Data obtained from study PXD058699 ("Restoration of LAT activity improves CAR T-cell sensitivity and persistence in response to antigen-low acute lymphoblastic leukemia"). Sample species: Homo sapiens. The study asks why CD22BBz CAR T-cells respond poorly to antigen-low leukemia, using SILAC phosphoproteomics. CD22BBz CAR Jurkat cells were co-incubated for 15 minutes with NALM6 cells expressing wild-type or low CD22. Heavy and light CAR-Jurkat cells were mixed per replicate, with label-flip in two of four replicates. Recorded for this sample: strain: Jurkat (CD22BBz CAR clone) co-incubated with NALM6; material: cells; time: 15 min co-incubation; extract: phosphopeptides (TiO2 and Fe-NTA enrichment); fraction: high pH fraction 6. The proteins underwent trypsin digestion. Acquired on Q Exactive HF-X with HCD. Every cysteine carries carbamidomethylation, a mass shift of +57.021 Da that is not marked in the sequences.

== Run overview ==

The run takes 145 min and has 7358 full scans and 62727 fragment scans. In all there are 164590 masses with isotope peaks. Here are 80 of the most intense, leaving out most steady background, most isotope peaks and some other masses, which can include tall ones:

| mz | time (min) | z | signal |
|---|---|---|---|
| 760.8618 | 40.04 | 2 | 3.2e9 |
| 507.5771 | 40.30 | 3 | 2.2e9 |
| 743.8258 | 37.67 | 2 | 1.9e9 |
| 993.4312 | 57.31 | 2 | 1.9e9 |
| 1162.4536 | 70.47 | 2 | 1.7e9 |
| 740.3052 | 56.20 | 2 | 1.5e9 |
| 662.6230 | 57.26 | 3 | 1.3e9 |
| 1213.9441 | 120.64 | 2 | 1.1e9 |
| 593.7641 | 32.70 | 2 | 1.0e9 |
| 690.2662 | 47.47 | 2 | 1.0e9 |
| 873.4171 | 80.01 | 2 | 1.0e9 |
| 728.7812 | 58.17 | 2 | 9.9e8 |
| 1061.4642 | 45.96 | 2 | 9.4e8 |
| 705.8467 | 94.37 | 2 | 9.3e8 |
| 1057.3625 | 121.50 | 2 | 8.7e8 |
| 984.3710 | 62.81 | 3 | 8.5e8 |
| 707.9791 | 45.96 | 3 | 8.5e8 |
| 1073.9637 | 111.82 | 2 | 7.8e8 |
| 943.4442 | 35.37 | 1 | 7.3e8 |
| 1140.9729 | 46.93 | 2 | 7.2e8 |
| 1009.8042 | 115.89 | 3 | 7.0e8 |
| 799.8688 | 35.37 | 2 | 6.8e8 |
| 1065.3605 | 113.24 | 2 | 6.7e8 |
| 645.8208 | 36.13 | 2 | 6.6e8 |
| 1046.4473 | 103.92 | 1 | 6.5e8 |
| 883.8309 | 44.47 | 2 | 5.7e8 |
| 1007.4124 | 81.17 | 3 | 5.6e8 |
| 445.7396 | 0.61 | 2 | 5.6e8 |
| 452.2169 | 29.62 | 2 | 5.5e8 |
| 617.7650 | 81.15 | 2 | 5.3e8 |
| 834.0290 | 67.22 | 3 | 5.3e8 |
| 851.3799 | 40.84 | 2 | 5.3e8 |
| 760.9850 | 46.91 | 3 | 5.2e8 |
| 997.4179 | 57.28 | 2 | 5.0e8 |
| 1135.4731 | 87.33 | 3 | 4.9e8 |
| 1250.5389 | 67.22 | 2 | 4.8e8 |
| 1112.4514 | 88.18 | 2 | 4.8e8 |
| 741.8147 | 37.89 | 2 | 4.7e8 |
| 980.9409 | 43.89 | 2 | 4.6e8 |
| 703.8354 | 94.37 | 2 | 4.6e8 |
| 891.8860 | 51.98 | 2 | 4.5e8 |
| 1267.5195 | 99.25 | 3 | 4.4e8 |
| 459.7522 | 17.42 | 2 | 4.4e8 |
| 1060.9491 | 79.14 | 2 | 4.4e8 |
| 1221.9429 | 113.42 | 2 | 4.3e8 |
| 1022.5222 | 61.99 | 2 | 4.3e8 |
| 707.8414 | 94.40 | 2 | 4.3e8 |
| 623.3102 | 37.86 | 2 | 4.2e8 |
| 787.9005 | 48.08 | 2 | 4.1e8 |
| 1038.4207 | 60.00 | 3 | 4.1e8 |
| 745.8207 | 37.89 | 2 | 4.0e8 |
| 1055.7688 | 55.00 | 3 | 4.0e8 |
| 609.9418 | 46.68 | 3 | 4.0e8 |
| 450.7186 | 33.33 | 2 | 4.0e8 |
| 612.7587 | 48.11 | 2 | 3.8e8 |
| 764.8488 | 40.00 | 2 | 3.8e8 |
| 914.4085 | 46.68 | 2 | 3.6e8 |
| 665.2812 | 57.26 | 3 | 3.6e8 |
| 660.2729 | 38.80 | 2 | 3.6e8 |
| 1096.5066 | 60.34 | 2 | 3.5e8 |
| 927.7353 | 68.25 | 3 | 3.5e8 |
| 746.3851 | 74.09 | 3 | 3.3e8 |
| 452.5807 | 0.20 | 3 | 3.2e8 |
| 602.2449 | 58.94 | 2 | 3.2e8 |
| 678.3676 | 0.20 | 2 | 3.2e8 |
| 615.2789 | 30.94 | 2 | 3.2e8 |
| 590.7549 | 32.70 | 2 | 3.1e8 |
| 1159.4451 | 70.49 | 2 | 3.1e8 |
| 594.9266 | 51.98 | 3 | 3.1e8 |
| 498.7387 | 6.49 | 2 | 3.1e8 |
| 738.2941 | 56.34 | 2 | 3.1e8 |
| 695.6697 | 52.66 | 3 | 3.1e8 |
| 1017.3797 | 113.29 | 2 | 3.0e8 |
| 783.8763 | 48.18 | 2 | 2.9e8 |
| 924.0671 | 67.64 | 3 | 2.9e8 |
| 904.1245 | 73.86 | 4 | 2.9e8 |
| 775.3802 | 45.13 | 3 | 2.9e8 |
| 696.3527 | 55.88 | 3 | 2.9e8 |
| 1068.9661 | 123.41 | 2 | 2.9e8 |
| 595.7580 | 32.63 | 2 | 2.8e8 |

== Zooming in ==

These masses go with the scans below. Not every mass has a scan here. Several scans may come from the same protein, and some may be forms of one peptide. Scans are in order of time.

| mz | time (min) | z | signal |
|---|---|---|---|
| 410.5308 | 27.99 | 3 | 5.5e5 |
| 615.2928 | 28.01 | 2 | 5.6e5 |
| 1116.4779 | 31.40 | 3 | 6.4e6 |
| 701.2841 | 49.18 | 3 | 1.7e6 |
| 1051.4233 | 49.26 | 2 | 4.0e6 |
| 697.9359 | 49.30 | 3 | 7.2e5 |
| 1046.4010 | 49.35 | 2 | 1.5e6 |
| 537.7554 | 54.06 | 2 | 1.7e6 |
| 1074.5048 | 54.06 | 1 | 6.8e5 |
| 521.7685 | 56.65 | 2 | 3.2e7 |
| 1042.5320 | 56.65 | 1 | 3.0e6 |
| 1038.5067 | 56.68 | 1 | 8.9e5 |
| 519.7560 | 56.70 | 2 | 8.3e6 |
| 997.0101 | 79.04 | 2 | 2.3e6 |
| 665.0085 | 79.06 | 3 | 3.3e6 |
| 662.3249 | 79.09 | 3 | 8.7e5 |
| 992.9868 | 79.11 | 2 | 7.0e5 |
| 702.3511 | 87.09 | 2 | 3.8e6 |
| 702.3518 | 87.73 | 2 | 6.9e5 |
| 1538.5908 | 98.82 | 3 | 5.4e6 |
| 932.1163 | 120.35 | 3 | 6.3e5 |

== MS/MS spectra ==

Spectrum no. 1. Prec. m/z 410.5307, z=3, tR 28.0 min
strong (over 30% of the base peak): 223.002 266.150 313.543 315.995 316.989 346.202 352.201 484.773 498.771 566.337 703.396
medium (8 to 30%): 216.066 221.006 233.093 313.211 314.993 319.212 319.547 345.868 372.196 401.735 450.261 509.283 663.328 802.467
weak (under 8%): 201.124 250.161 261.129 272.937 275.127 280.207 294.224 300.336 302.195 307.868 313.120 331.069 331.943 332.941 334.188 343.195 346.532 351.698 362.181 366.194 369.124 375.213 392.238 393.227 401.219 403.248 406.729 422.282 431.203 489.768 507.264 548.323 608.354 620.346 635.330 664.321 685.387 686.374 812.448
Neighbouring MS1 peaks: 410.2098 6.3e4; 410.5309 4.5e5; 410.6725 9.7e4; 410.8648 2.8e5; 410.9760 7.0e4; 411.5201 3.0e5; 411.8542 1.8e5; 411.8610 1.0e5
Identified fragments: y2 +LR(+6.02) 294.224, y3 +Q 422.282, y5 +GS 566.337, y6 +H 703.396, y6²⁺ 352.201, y7 +V 802.467, y7²⁺ 401.735, y8²⁺ +P 450.261, b2 +YS(+79.97) 331.069, y5-H2O 548.323, y6-H2O 685.387, y6-NH3 686.374, y6-H2O²⁺ 343.195, y7-NH3²⁺ 393.227, y9-H3PO4²⁺ 484.773, b2-H3PO4 233.093, int(PVH) 334.188
Proposed peptide: YS(+79.97)PVHGSQLR(+6.02)
Match probability: 99%

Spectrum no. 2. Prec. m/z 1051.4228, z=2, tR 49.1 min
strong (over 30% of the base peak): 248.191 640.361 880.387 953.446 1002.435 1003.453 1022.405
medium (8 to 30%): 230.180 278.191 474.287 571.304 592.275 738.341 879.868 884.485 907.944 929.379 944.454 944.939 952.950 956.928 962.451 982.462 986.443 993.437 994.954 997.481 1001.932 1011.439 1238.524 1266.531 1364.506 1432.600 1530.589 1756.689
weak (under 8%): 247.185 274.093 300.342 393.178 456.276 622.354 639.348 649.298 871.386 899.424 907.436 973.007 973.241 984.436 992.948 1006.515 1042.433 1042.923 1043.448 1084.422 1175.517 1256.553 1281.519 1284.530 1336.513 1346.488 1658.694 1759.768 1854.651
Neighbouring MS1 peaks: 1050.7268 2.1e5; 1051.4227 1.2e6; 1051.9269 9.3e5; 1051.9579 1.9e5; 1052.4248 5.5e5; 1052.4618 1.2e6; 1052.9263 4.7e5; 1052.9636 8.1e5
Identified fragments: y2 +PK(+4.03) 248.191, y4 +PE 474.287, y6 +PS(+79.97) 738.341, y8 +PF 982.462, b5 592.275, b6 +G 649.298, b12 1364.506, b16 1854.651, y2-H2O 230.180, y4-H2O 456.276, y6-H3PO4 640.361, y8-H3PO4 884.485, b10-H3PO4 1022.405, b12-H3PO4 1266.531, b12-H2O 1346.488, b14-H3PO4 1530.589, b16-H3PO4 1756.689, a12 1336.513, precursor-H3PO4²⁺ 1002.435
Proposed peptide: R(+6.02)ENGEGGSCS(+79.97)PFPS(+79.97)PEPK(+4.03)
Match probability: 80%
Other possibilities: R(+6.02)ENGEGGS(+79.97)CSPFPS(+79.97)PEPK(+4.03) - 10%

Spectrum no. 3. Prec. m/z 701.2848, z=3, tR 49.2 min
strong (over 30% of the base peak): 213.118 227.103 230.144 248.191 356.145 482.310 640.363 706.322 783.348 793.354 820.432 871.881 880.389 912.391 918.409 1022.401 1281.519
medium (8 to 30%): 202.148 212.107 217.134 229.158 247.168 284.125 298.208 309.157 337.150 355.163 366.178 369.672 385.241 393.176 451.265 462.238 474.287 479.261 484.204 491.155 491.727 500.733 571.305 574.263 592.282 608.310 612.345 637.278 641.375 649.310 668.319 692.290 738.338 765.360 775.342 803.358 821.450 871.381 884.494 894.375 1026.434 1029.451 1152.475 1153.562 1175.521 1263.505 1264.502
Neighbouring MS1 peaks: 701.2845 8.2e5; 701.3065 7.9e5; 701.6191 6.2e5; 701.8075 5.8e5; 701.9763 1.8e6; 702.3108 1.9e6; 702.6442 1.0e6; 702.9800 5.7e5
Identified fragments: y2 +PK(+4.03) 248.191, y4 +PE 474.287, y6 +PS(+79.97) 738.338, y6²⁺ 369.672, b5 592.282, b7 +GG 706.322, b8 +S 793.354, y6-H3PO4 640.363, b5-H2O 574.263, b8-H2O 775.342, b10-H3PO4 1022.401, a8 765.360, int(PS(+79.97)PE) 491.155
Proposed peptide: R(+6.02)ENGEGGSCS(+79.97)PFPS(+79.97)PEPK(+4.03)
Match probability: 90%

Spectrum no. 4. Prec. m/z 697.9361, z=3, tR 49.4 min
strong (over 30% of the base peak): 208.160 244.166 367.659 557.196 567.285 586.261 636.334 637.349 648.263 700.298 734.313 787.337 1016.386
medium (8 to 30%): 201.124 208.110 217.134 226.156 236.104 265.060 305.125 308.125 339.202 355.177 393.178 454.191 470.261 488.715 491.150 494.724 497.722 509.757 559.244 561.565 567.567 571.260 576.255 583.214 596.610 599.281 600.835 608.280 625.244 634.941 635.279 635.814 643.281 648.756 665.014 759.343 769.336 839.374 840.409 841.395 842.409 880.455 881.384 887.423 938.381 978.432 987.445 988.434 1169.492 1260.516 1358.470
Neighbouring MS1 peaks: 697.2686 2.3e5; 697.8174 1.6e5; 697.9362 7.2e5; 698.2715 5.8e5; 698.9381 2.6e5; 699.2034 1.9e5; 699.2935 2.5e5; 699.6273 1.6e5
Identified fragments: y2 +PK 244.166, y4 +PE 470.261, y6 +PS(+79.97) 734.313, y6²⁺ 367.659, y7 +F 881.384, y8 +P 978.432, b5 586.261, b6 +G 643.281, b7 +G 700.298, b8 +S 787.337, b12 1358.470, y2-H2O 226.156, y6-H3PO4 636.334, y8-H3PO4 880.455, b8-H2O 769.336, b10-H3PO4 1016.386, b12-H3PO4 1260.516, a8 759.343, int(S(+79.97)P) 265.060
Proposed peptide: RENGEGGSCS(+79.97)PFPS(+79.97)PEPK
Match probability: 98%

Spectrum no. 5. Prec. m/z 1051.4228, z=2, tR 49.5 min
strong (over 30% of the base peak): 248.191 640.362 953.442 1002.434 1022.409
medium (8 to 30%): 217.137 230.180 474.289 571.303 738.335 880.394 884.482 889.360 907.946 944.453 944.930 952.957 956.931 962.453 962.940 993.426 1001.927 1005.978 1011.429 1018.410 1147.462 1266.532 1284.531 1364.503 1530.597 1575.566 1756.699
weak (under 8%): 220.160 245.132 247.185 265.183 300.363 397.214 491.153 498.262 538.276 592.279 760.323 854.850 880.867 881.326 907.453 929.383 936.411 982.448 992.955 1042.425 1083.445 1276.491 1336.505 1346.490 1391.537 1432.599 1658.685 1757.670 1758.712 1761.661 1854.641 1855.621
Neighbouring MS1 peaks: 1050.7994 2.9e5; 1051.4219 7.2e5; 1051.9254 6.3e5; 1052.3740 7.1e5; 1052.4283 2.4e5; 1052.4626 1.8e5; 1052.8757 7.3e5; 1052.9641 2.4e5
Same neutral mass as scan 3, at another charge and at about the same time. Recurring here: scan 3's b5, y2, y4 and y6.
Identified fragments: y2 +PK(+4.03) 248.191, y4 +PE 474.289, y6 +PS(+79.97) 738.335, y8 +PF 982.448, b5 592.279, b12 1364.503, b16 1854.641, y2-H2O 230.180, y6-H3PO4 640.362, y8-H3PO4 884.482, b10-H3PO4 1022.409, b12-H3PO4 1266.532, b12-H2O 1346.490, b14-H3PO4 1530.597, b16-H3PO4 1756.699, a12 1336.505, precursor-H3PO4²⁺ 1002.434, precursor-H2O²⁺ 1042.425, int(PS(+79.97)PE) 491.153
Proposed peptide: R(+6.02)ENGEGGSCS(+79.97)PFPS(+79.97)PEPK(+4.03)
Match probability: 80%
Other possibilities: R(+6.02)ENGEGGS(+79.97)CSPFPS(+79.97)PEPK(+4.03) - 10%

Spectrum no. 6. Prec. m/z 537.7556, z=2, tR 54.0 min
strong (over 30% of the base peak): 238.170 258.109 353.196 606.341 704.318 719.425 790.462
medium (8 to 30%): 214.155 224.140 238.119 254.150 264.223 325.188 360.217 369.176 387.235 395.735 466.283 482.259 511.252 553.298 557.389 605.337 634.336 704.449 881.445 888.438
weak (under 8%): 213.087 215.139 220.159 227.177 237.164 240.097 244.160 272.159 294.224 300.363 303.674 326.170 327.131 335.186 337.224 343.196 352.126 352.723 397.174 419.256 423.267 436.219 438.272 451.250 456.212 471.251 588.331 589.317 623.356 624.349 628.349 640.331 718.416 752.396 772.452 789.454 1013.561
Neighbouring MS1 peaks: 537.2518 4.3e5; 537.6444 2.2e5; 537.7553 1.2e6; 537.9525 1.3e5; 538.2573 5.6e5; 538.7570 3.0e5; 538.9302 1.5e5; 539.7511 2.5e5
Identified fragments: y2 +SK(+4.03) 238.170, y3 +D 353.196, y4 +L 466.283, y6 +S(+79.97)A 704.318, y8 +AL 888.438, b3 +GEA 258.109, y2-H2O 220.159, y3-H2O 335.186, y6-H3PO4 606.341, y6-H3PO4²⁺ 303.674, y7-H3PO4 719.425, y7-H3PO4²⁺ 360.217, y8-H3PO4 790.462, y8-H3PO4²⁺ 395.735, b3-H2O 240.097, b6-H3PO4 511.252, int(ALS(+79.97)) 352.126
Proposed peptide: GEALS(+79.97)ALDSK(+4.03)
Match probability: 99%

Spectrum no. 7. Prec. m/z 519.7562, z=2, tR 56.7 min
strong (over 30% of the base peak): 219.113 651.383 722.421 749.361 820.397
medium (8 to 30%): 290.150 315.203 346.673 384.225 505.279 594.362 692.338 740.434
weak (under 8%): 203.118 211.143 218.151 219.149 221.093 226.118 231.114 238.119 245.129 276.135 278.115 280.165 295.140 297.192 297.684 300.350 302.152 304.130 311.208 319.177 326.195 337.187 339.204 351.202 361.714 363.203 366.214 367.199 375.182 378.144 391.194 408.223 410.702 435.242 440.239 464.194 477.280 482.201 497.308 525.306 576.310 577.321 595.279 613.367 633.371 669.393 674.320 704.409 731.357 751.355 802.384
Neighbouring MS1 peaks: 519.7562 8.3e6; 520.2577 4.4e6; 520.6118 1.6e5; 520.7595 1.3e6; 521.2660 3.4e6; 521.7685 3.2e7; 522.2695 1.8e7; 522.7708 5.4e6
Identified fragments: y2 +AK 218.151, y3 +P 315.203, y4 +S(+79.97) 482.201, y5 +L 595.279, y6 +P 692.338, y6²⁺ 346.673, y7 +G 749.361, y7²⁺ 375.182, y8 +A 820.397, y8²⁺ 410.702, b2 +AF 219.113, b3 +A 290.150, y3-H2O 297.192, y4-H3PO4 384.225, y4-H2O 464.194, y5-H3PO4 497.308, y6-H3PO4 594.362, y6-H3PO4²⁺ 297.684, y7-H3PO4 651.383, y7-H2O 731.357, y7-H3PO4²⁺ 326.195, y8-H3PO4 722.421, y8-H2O 802.384, y8-H3PO4²⁺ 361.714, int(PL) 211.143, int(AGP) 226.118, int(FAG) 276.135, int(AGPL) 339.204, int(PLS(+79.97)) 378.144
Proposed peptide: AFAGPLS(+79.97)PAK
Match probability: 99%

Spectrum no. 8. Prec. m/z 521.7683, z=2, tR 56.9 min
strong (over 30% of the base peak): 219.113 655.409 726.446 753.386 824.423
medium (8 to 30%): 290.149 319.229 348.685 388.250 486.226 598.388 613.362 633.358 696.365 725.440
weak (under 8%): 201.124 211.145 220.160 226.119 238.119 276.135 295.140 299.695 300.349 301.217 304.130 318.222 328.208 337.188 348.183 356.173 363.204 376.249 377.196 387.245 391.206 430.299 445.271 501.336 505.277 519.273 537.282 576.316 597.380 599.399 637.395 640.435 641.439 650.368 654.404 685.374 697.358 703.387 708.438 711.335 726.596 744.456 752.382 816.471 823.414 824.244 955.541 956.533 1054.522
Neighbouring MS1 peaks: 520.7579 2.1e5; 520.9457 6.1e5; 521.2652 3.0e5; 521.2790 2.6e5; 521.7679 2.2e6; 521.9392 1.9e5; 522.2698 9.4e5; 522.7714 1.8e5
Relative to scan 7, the neutral mass is about 4.02 Da heavier. The peaks in common include that scan's b2 and b3. Moved by the same mass, divided by the ion's charge: that scan's y3 to 319.229, y4 to 486.226, y6 to 696.365, y6²⁺ to 348.685, y7 to 753.386.
Identified fragments: y3 +PAK(+4.03) 319.229, y4 +S(+79.97) 486.226, y6 +PL 696.365, y6²⁺ 348.685, y7 +G 753.386, y7²⁺ 377.196, y8 +A 824.423, b2 +AF 219.113, b3 +A 290.149, y3-H2O 301.217, y4-H3PO4 388.250, y5-H3PO4 501.336, y6-H3PO4 598.388, y6-H3PO4²⁺ 299.695, y7-H3PO4 655.409, y7-H3PO4²⁺ 328.208, y8-H3PO4 726.446, int(PL) 211.145, int(AGP) 226.119, int(FAG) 276.135
Proposed peptide: AFAGPLS(+79.97)PAK(+4.03)
Match probability: 99%

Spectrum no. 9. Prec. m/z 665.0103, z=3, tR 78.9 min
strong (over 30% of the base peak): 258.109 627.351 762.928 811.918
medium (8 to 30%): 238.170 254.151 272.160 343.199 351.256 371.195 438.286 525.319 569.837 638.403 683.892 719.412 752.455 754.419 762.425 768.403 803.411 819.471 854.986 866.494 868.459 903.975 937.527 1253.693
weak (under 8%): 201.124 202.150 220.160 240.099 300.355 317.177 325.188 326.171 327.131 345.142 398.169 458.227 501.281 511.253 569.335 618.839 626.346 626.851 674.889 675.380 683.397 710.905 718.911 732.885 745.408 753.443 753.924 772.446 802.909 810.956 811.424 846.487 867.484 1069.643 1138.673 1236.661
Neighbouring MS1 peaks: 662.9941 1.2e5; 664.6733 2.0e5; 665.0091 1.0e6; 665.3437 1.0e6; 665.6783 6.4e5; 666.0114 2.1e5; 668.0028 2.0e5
Identified fragments: y2 +SK(+4.03) 238.170, y3 +L 351.256, y4 +S 438.286, y5 +S 525.319, y6 +L 638.403, y7 +N 752.455, y8 +N 866.494, y9 +A 937.527, y10 +K(+4.03) 1069.643, y11 +S(+79.97) 1236.661, y13²⁺ +LD 732.885, y14²⁺ +A 768.403, y15²⁺ +S 811.918, y16²⁺ +L 868.459, y17²⁺ +A 903.975, b3 +GEA 258.109, b4 +L 371.195, b5 +S 458.227, y2-H2O 220.160, y11-H3PO4 1138.673, y11-H3PO4²⁺ 569.837, y12-H3PO4 1253.693, y12-H3PO4²⁺ 627.351, y13-H3PO4²⁺ 683.892, y14-H3PO4²⁺ 719.412, y15-H3PO4²⁺ 762.928, y15-H2O²⁺ 802.909, y15-NH3²⁺ 803.411, y16-H3PO4²⁺ 819.471, y17-H3PO4²⁺ 854.986, b3-H2O 240.099, b6-H2O 511.253, a4 343.199, int(LS) 201.124, int(ALS-H2O) 254.151, int(ALS) 272.160
Proposed peptide: GEALSALDS(+79.97)K(+4.03)ANNLSSLSK(+4.03)
Match probability: 99%

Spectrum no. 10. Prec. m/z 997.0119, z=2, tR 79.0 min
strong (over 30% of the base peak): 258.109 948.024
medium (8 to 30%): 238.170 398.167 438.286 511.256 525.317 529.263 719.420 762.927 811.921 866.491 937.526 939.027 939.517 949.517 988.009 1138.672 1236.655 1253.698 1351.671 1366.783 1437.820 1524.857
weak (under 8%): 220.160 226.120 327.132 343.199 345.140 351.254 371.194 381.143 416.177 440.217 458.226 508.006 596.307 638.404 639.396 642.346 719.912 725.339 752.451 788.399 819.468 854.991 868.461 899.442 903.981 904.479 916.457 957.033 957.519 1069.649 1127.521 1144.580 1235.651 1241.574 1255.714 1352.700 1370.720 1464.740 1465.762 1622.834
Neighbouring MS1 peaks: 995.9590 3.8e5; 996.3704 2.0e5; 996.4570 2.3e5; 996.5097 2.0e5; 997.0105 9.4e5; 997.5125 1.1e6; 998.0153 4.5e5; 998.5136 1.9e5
The same neutral mass as scan 9, at another charge and at about the same time. The peaks in common include that scan's y7, y8, y9, y10, y11, y15²⁺, y16²⁺ and y17²⁺.
Identified fragments: y2 +SK(+4.03) 238.170, y3 +L 351.254, y4 +S 438.286, y5 +S 525.317, y6 +L 638.404, y7 +N 752.451, y8 +N 866.491, y9 +A 937.526, y10 +K(+4.03) 1069.649, y11 +S(+79.97) 1236.655, y12 +D 1351.671, y15 +SAL 1622.834, y15²⁺ 811.921, y16²⁺ +L 868.461, y17²⁺ +A 903.981, b3 +GEA 258.109, b4 +L 371.194, b5 +S 458.226, b6 +A 529.263, b7 +L 642.346, b11 1127.521, b12 +N 1241.574, y2-H2O 220.160, y11-H3PO4 1138.672, y12-H3PO4 1253.698, y13-H3PO4 1366.783, y14-H3PO4 1437.820, y14-H3PO4²⁺ 719.420, y15-H3PO4 1524.857, y15-H3PO4²⁺ 762.927, y16-H3PO4²⁺ 819.468, y17-H3PO4²⁺ 854.991, b5-H2O 440.217, b6-H2O 511.256, b14-H3PO4 1370.720, a4 343.199, precursor-H3PO4²⁺ 948.024, precursor-H2O²⁺ 988.009, y17²⁺+i 904.479
Proposed peptide: GEALSALDS(+79.97)K(+4.03)ANNLSSLSK(+4.03)
Match probability: 99%

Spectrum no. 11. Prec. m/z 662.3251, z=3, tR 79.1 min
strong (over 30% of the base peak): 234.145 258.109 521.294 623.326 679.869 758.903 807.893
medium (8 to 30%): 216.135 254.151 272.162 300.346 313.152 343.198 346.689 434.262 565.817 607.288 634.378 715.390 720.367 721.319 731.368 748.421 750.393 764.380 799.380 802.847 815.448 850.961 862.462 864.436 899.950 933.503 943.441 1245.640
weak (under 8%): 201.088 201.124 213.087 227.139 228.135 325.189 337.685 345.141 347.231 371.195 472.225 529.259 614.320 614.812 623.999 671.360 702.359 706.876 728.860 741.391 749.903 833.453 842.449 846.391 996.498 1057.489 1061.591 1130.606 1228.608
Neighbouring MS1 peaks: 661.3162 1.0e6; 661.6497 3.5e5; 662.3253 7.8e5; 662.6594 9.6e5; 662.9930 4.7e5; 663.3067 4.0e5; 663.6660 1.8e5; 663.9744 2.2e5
Against scan 9, this peptide measures about 8.06 Da lighter. Shared peaks include scan 9's b3 and b4. Shifted by that mass, divided by the ion's charge: scan 9's y10 to 1061.591, y11 to 1228.608, y13²⁺ to 728.860, y14²⁺ to 764.380, y15²⁺ to 807.893.
Identified fragments: y2 +SK 234.145, y3 +L 347.231, y4 +S 434.262, y5 +S 521.294, y6 +L 634.378, y7 +N 748.421, y8 +N 862.462, y9 +A 933.503, y10 +K 1061.591, y11 +S(+79.97) 1228.608, y11²⁺ 614.812, y13²⁺ +LD 728.860, y14²⁺ +A 764.380, y15²⁺ +S 807.893, y16²⁺ +L 864.436, y17²⁺ +A 899.950, b3 +GEA 258.109, b4 +L 371.195, b6 +SA 529.259, y2-H2O 216.135, y11-H3PO4 1130.606, y11-H3PO4²⁺ 565.817, y12-H3PO4 1245.640, y12-H3PO4²⁺ 623.326, y13-H3PO4²⁺ 679.869, y14-H3PO4²⁺ 715.390, y15-H3PO4²⁺ 758.903, y15-NH3²⁺ 799.380, y16-H3PO4²⁺ 815.448, y17-H3PO4²⁺ 850.961, a4 343.198, int(EA) 201.088, int(LS) 201.124, int(NL) 228.135, int(ALS-H2O) 254.151, int(ALS) 272.162
Proposed peptide: GEALSALDS(+79.97)KANNLSSLSK
Match probability: 99%

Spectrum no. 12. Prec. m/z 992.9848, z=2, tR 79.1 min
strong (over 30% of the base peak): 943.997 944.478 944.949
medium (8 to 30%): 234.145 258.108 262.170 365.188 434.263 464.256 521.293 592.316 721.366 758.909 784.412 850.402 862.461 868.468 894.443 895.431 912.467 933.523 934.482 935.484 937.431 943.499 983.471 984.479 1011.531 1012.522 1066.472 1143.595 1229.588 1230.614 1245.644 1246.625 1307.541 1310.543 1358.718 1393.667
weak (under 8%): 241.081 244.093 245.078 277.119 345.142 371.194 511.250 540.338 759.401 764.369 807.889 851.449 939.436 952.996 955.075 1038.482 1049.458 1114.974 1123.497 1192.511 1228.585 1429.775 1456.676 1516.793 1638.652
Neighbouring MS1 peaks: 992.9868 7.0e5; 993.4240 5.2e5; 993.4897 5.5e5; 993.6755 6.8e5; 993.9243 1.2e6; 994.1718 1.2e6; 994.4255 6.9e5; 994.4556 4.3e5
Same neutral mass as scan 11, in a different charge state and at about the same time. The peaks in common include that scan's b4, y2, y4, y5, y8, y11, y14²⁺ and y15²⁺.
Identified fragments: y2 +SK 234.145, y4 +SL 434.263, y5 +S 521.293, y8 +NNL 862.461, y11 +S(+79.97)KA 1228.585, y13 +LD 1456.676, y14²⁺ +A 764.369, y15²⁺ +S 807.889, b3 +GEA 258.108, b4 +L 371.194, b11 1123.497, y12-H3PO4 1245.644, y13-H3PO4 1358.718, y14-H3PO4 1429.775, y15-H3PO4 1516.793, y15-H3PO4²⁺ 758.909, b6-H2O 511.250, precursor-H3PO4²⁺ 943.997, precursor-NH3²⁺ 984.479, y11+i 1229.588
Proposed peptide: GEALSALDS(+79.97)KANNLSSLSK
Match probability: 99%

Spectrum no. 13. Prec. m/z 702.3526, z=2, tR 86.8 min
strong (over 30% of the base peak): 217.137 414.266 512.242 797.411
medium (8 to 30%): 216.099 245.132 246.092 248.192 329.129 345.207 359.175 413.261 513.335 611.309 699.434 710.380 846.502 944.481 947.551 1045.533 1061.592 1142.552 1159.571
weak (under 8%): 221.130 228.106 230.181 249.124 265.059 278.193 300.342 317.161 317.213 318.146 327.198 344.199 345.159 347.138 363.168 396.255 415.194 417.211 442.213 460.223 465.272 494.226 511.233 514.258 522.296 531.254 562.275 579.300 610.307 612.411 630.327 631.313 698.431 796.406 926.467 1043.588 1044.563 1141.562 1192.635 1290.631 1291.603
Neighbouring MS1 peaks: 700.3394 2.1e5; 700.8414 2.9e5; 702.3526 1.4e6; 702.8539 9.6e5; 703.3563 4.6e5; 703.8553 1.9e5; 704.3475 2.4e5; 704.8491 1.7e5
Identified fragments: y2 +PK(+4.03) 248.192, y3 +S(+79.97) 415.194, y4 +P 512.242, y5 +V 611.309, y6 +V 710.380, y7 +S 797.411, y8 +F 944.481, y9 +T 1045.533, y10 +N 1159.571, b2 +IM 245.132, b3 +N 359.175, b4 +T 460.223, y2-H2O 230.181, y3-H3PO4 317.213, y4-H3PO4 414.266, y5-H3PO4 513.335, y7-H3PO4 699.434, y8-H3PO4 846.502, y8-H2O 926.467, y9-H3PO4 947.551, y9-H2O²⁺ 514.258, y10-H3PO4 1061.592, y10-H2O 1141.562, y10-NH3 1142.552, y11-H3PO4 1192.635, b4-H2O 442.213, a2 217.137, int(NT) 216.099, int(TF-CO) 221.130, int(MN) 246.092, int(TF) 249.124, int(PS(+79.97)) 265.059, int(MNT-H2O) 329.129, int(NTF-H2O) 345.159, int(MNT) 347.138, int(NTF) 363.168
Proposed peptide: IMNTFSVVPS(+79.97)PK(+4.03)
Match probability: 99%

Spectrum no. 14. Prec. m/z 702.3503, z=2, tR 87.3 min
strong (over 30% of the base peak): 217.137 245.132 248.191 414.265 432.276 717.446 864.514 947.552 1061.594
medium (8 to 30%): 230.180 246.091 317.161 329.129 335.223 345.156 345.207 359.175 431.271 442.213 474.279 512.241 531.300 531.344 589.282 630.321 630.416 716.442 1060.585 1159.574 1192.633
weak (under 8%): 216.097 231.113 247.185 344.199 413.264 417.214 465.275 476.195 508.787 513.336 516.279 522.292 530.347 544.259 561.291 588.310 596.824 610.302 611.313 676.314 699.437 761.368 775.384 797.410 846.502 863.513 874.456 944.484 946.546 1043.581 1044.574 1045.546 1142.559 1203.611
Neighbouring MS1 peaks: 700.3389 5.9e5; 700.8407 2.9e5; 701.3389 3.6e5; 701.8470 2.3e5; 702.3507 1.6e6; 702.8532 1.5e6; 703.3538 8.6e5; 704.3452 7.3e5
Same precursor as scan 13 and at about the same time. A modification may sit on another residue here, which would move the fragments between the two sites. Recurring here: that scan's b2, b3, y2 and y10.
Identified fragments: y2 +PK(+4.03) 248.191, y3 +S 335.223, y4 +P 432.276, y5 +V 531.344, y6 +V 630.416, y7 +S 717.446, y8 +F 864.514, y10 +NT(+79.97) 1159.574, b2 +IM 245.132, b3 +N 359.175, y2-H2O 230.180, y4-H2O 414.265, y5-H2O 513.336, y7-H2O 699.437, y8-H2O 846.502, y9-H3PO4 947.552, y9-H3PO4²⁺ 474.279, y10-H3PO4 1061.594, y10-H3PO4²⁺ 531.300, y11-H3PO4 1192.633, y11-H3PO4²⁺ 596.824, b4-H3PO4 442.213, b5-H3PO4 589.282, b6-H3PO4 676.314, b7-H3PO4 775.384, b8-H3PO4 874.456, a2 217.137, int(MN) 246.091
Proposed peptide: IMNT(+79.97)FSVVPSPK(+4.03)
Match probability: 90%
Other possibilities: IMNTFS(+79.97)VVPSPK(+4.03) - 5%

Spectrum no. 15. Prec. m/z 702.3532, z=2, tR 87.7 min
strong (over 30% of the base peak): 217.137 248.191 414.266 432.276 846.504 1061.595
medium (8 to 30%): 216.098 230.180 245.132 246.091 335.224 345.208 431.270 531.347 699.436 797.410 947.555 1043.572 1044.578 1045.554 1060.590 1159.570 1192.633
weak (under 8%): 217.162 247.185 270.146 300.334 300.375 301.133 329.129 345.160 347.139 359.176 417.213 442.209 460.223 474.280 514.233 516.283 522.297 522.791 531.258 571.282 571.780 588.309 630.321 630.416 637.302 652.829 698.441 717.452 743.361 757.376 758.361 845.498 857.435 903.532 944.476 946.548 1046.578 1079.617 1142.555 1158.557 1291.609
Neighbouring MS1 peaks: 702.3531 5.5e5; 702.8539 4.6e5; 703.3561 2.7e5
Same precursor as scan 13. A modification may sit on another residue here, which would move the fragments between the two sites. Recurring here: that scan's b2, b3, b4, y2, y7, y8 and y10.
Identified fragments: y2 +PK(+4.03) 248.191, y3 +S 335.224, y4 +P 432.276, y5 +V 531.347, y6 +V 630.416, y7 +S(+79.97) 797.410, y8 +F 944.476, y10 +NT 1159.570, b2 +IM 245.132, b3 +N 359.176, b4 +T 460.223, y2-H2O 230.180, y4-H2O 414.266, y7-H3PO4 699.436, y8-H3PO4 846.504, y9-H3PO4 947.555, y9-H3PO4²⁺ 474.280, y10-H3PO4 1061.595, y10-NH3 1142.555, y10-H2O²⁺ 571.282, y10-NH3²⁺ 571.780, y11-H3PO4 1192.633, y11-NH3²⁺ 637.302, b4-H2O 442.209, a2 217.137, int(NT) 216.098, int(MN) 246.091, int(MNT-H2O) 329.129, int(MNT) 347.139
Proposed peptide: IMNTFS(+79.97)VVPSPK(+4.03)
Match probability: 99%

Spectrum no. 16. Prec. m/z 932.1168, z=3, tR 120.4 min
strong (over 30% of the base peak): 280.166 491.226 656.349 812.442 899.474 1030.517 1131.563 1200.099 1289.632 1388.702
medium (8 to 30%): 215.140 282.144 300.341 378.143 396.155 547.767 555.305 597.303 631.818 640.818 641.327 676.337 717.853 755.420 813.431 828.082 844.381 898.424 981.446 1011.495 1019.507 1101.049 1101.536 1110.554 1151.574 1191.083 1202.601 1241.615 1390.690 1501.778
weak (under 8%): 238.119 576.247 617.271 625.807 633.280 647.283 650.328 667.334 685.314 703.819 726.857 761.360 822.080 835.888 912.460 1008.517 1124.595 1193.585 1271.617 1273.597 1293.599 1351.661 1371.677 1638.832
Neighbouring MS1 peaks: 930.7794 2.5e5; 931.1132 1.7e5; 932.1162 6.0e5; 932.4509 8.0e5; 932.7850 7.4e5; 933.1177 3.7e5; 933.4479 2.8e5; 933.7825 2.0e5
Identified fragments: y4 555.305, y5 +T 656.349, y6 +V 755.420, y7 +G 812.442, y8 +S 899.474, y9 +M 1030.517, y10 +T 1131.563, y11 +A 1202.601, y12 +S 1289.632, y13 +V 1388.702, y14 +L 1501.778, y15 +H 1638.832, y19²⁺ 1019.507, y20²⁺ +Y 1101.049, y21²⁺ +T 1151.574, y22²⁺ +P 1200.099, b2 +LT 215.140, b3 +T(+79.97) 396.155, b11²⁺ 647.283, b12²⁺ +L 703.819, y12-H2O 1271.617, y13-NH3 1371.677, y22-H2O²⁺ 1191.083, y23-H3PO4²⁺ 1241.615, b3-H2O 378.143, b5-H2O 576.247
Proposed peptide: LTT(+79.97)PTYGDLNHLVSATMSGVTTCLR(+6.02)
Match probability: 99%

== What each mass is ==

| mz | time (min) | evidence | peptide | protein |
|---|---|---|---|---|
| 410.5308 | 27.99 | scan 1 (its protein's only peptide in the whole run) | YS(+79.97)PVHGSQLR(+6.02) | ANKLE2 (rests on one peptide) |
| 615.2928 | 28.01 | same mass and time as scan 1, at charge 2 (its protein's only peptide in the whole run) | YS(+79.97)PVHGSQLR(+6.02) | ANKLE2 (rests on one peptide) |
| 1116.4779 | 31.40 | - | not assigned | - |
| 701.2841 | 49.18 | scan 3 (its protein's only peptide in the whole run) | R(+6.02)ENGEGGSCS(+79.97)PFPS(+79.97)PEPK(+4.03) | SENP5 (rests on one peptide) |
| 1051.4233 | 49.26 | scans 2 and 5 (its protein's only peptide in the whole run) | R(+6.02)ENGEGGSCS(+79.97)PFPS(+79.97)PEPK(+4.03) (site uncertain) | SENP5 (rests on one peptide) |
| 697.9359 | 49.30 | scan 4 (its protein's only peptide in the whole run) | RENGEGGSCS(+79.97)PFPS(+79.97)PEPK | SENP5 (rests on one peptide) |
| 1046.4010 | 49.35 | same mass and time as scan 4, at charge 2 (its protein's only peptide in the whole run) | RENGEGGSCS(+79.97)PFPS(+79.97)PEPK | SENP5 (rests on one peptide) |
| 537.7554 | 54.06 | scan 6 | GEALS(+79.97)ALDSK(+4.03) | SEC22B |
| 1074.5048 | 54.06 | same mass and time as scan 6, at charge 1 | GEALS(+79.97)ALDSK(+4.03) | SEC22B |
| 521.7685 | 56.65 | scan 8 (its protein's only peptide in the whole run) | AFAGPLS(+79.97)PAK(+4.03) | ANKLE2 (rests on one peptide) |
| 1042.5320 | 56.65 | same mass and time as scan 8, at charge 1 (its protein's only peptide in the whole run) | AFAGPLS(+79.97)PAK(+4.03) | ANKLE2 (rests on one peptide) |
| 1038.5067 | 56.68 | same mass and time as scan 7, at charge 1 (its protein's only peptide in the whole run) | AFAGPLS(+79.97)PAK | ANKLE2 (rests on one peptide) |
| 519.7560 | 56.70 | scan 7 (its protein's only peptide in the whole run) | AFAGPLS(+79.97)PAK | ANKLE2 (rests on one peptide) |
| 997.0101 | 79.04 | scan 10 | GEALSALDS(+79.97)K(+4.03)ANNLSSLSK(+4.03) | SEC22B |
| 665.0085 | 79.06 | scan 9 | GEALSALDS(+79.97)K(+4.03)ANNLSSLSK(+4.03) | SEC22B |
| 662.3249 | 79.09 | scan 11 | GEALSALDS(+79.97)KANNLSSLSK | SEC22B |
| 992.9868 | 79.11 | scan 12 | GEALSALDS(+79.97)KANNLSSLSK | SEC22B |
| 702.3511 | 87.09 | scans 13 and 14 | IMNTFSVVPS(+79.97)PK(+4.03) | TUBB (or a close relative) |
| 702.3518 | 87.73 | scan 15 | IMNTFS(+79.97)VVPSPK(+4.03) | TUBB (or a close relative) |
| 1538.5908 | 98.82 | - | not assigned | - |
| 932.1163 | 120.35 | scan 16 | LTT(+79.97)PTYGDLNHLVSATMSGVTTCLR(+6.02) | TUBB (or a close relative) |

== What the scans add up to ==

- Scans 1, 7 and 8: 2 peptides of Ankyrin repeat and LEM domain-containing protein 2 (ANKLE2, Q86XL3). These scans cover residues 522-531 and 918-927 of its 938 residues.
- Scans 6, 9, 10, 11 and 12: 2 peptides of Vesicle-trafficking protein SEC22b (SEC22B, O75396). These scans cover residues 160-178 of its 215 residues.
- Scans 13, 14, 15 and 16: 2 peptides of Tubulin beta chain (TUBB, P07437). These scans cover residues 163-174 and 217-241 of its 444 residues. Each could also come from a close relative.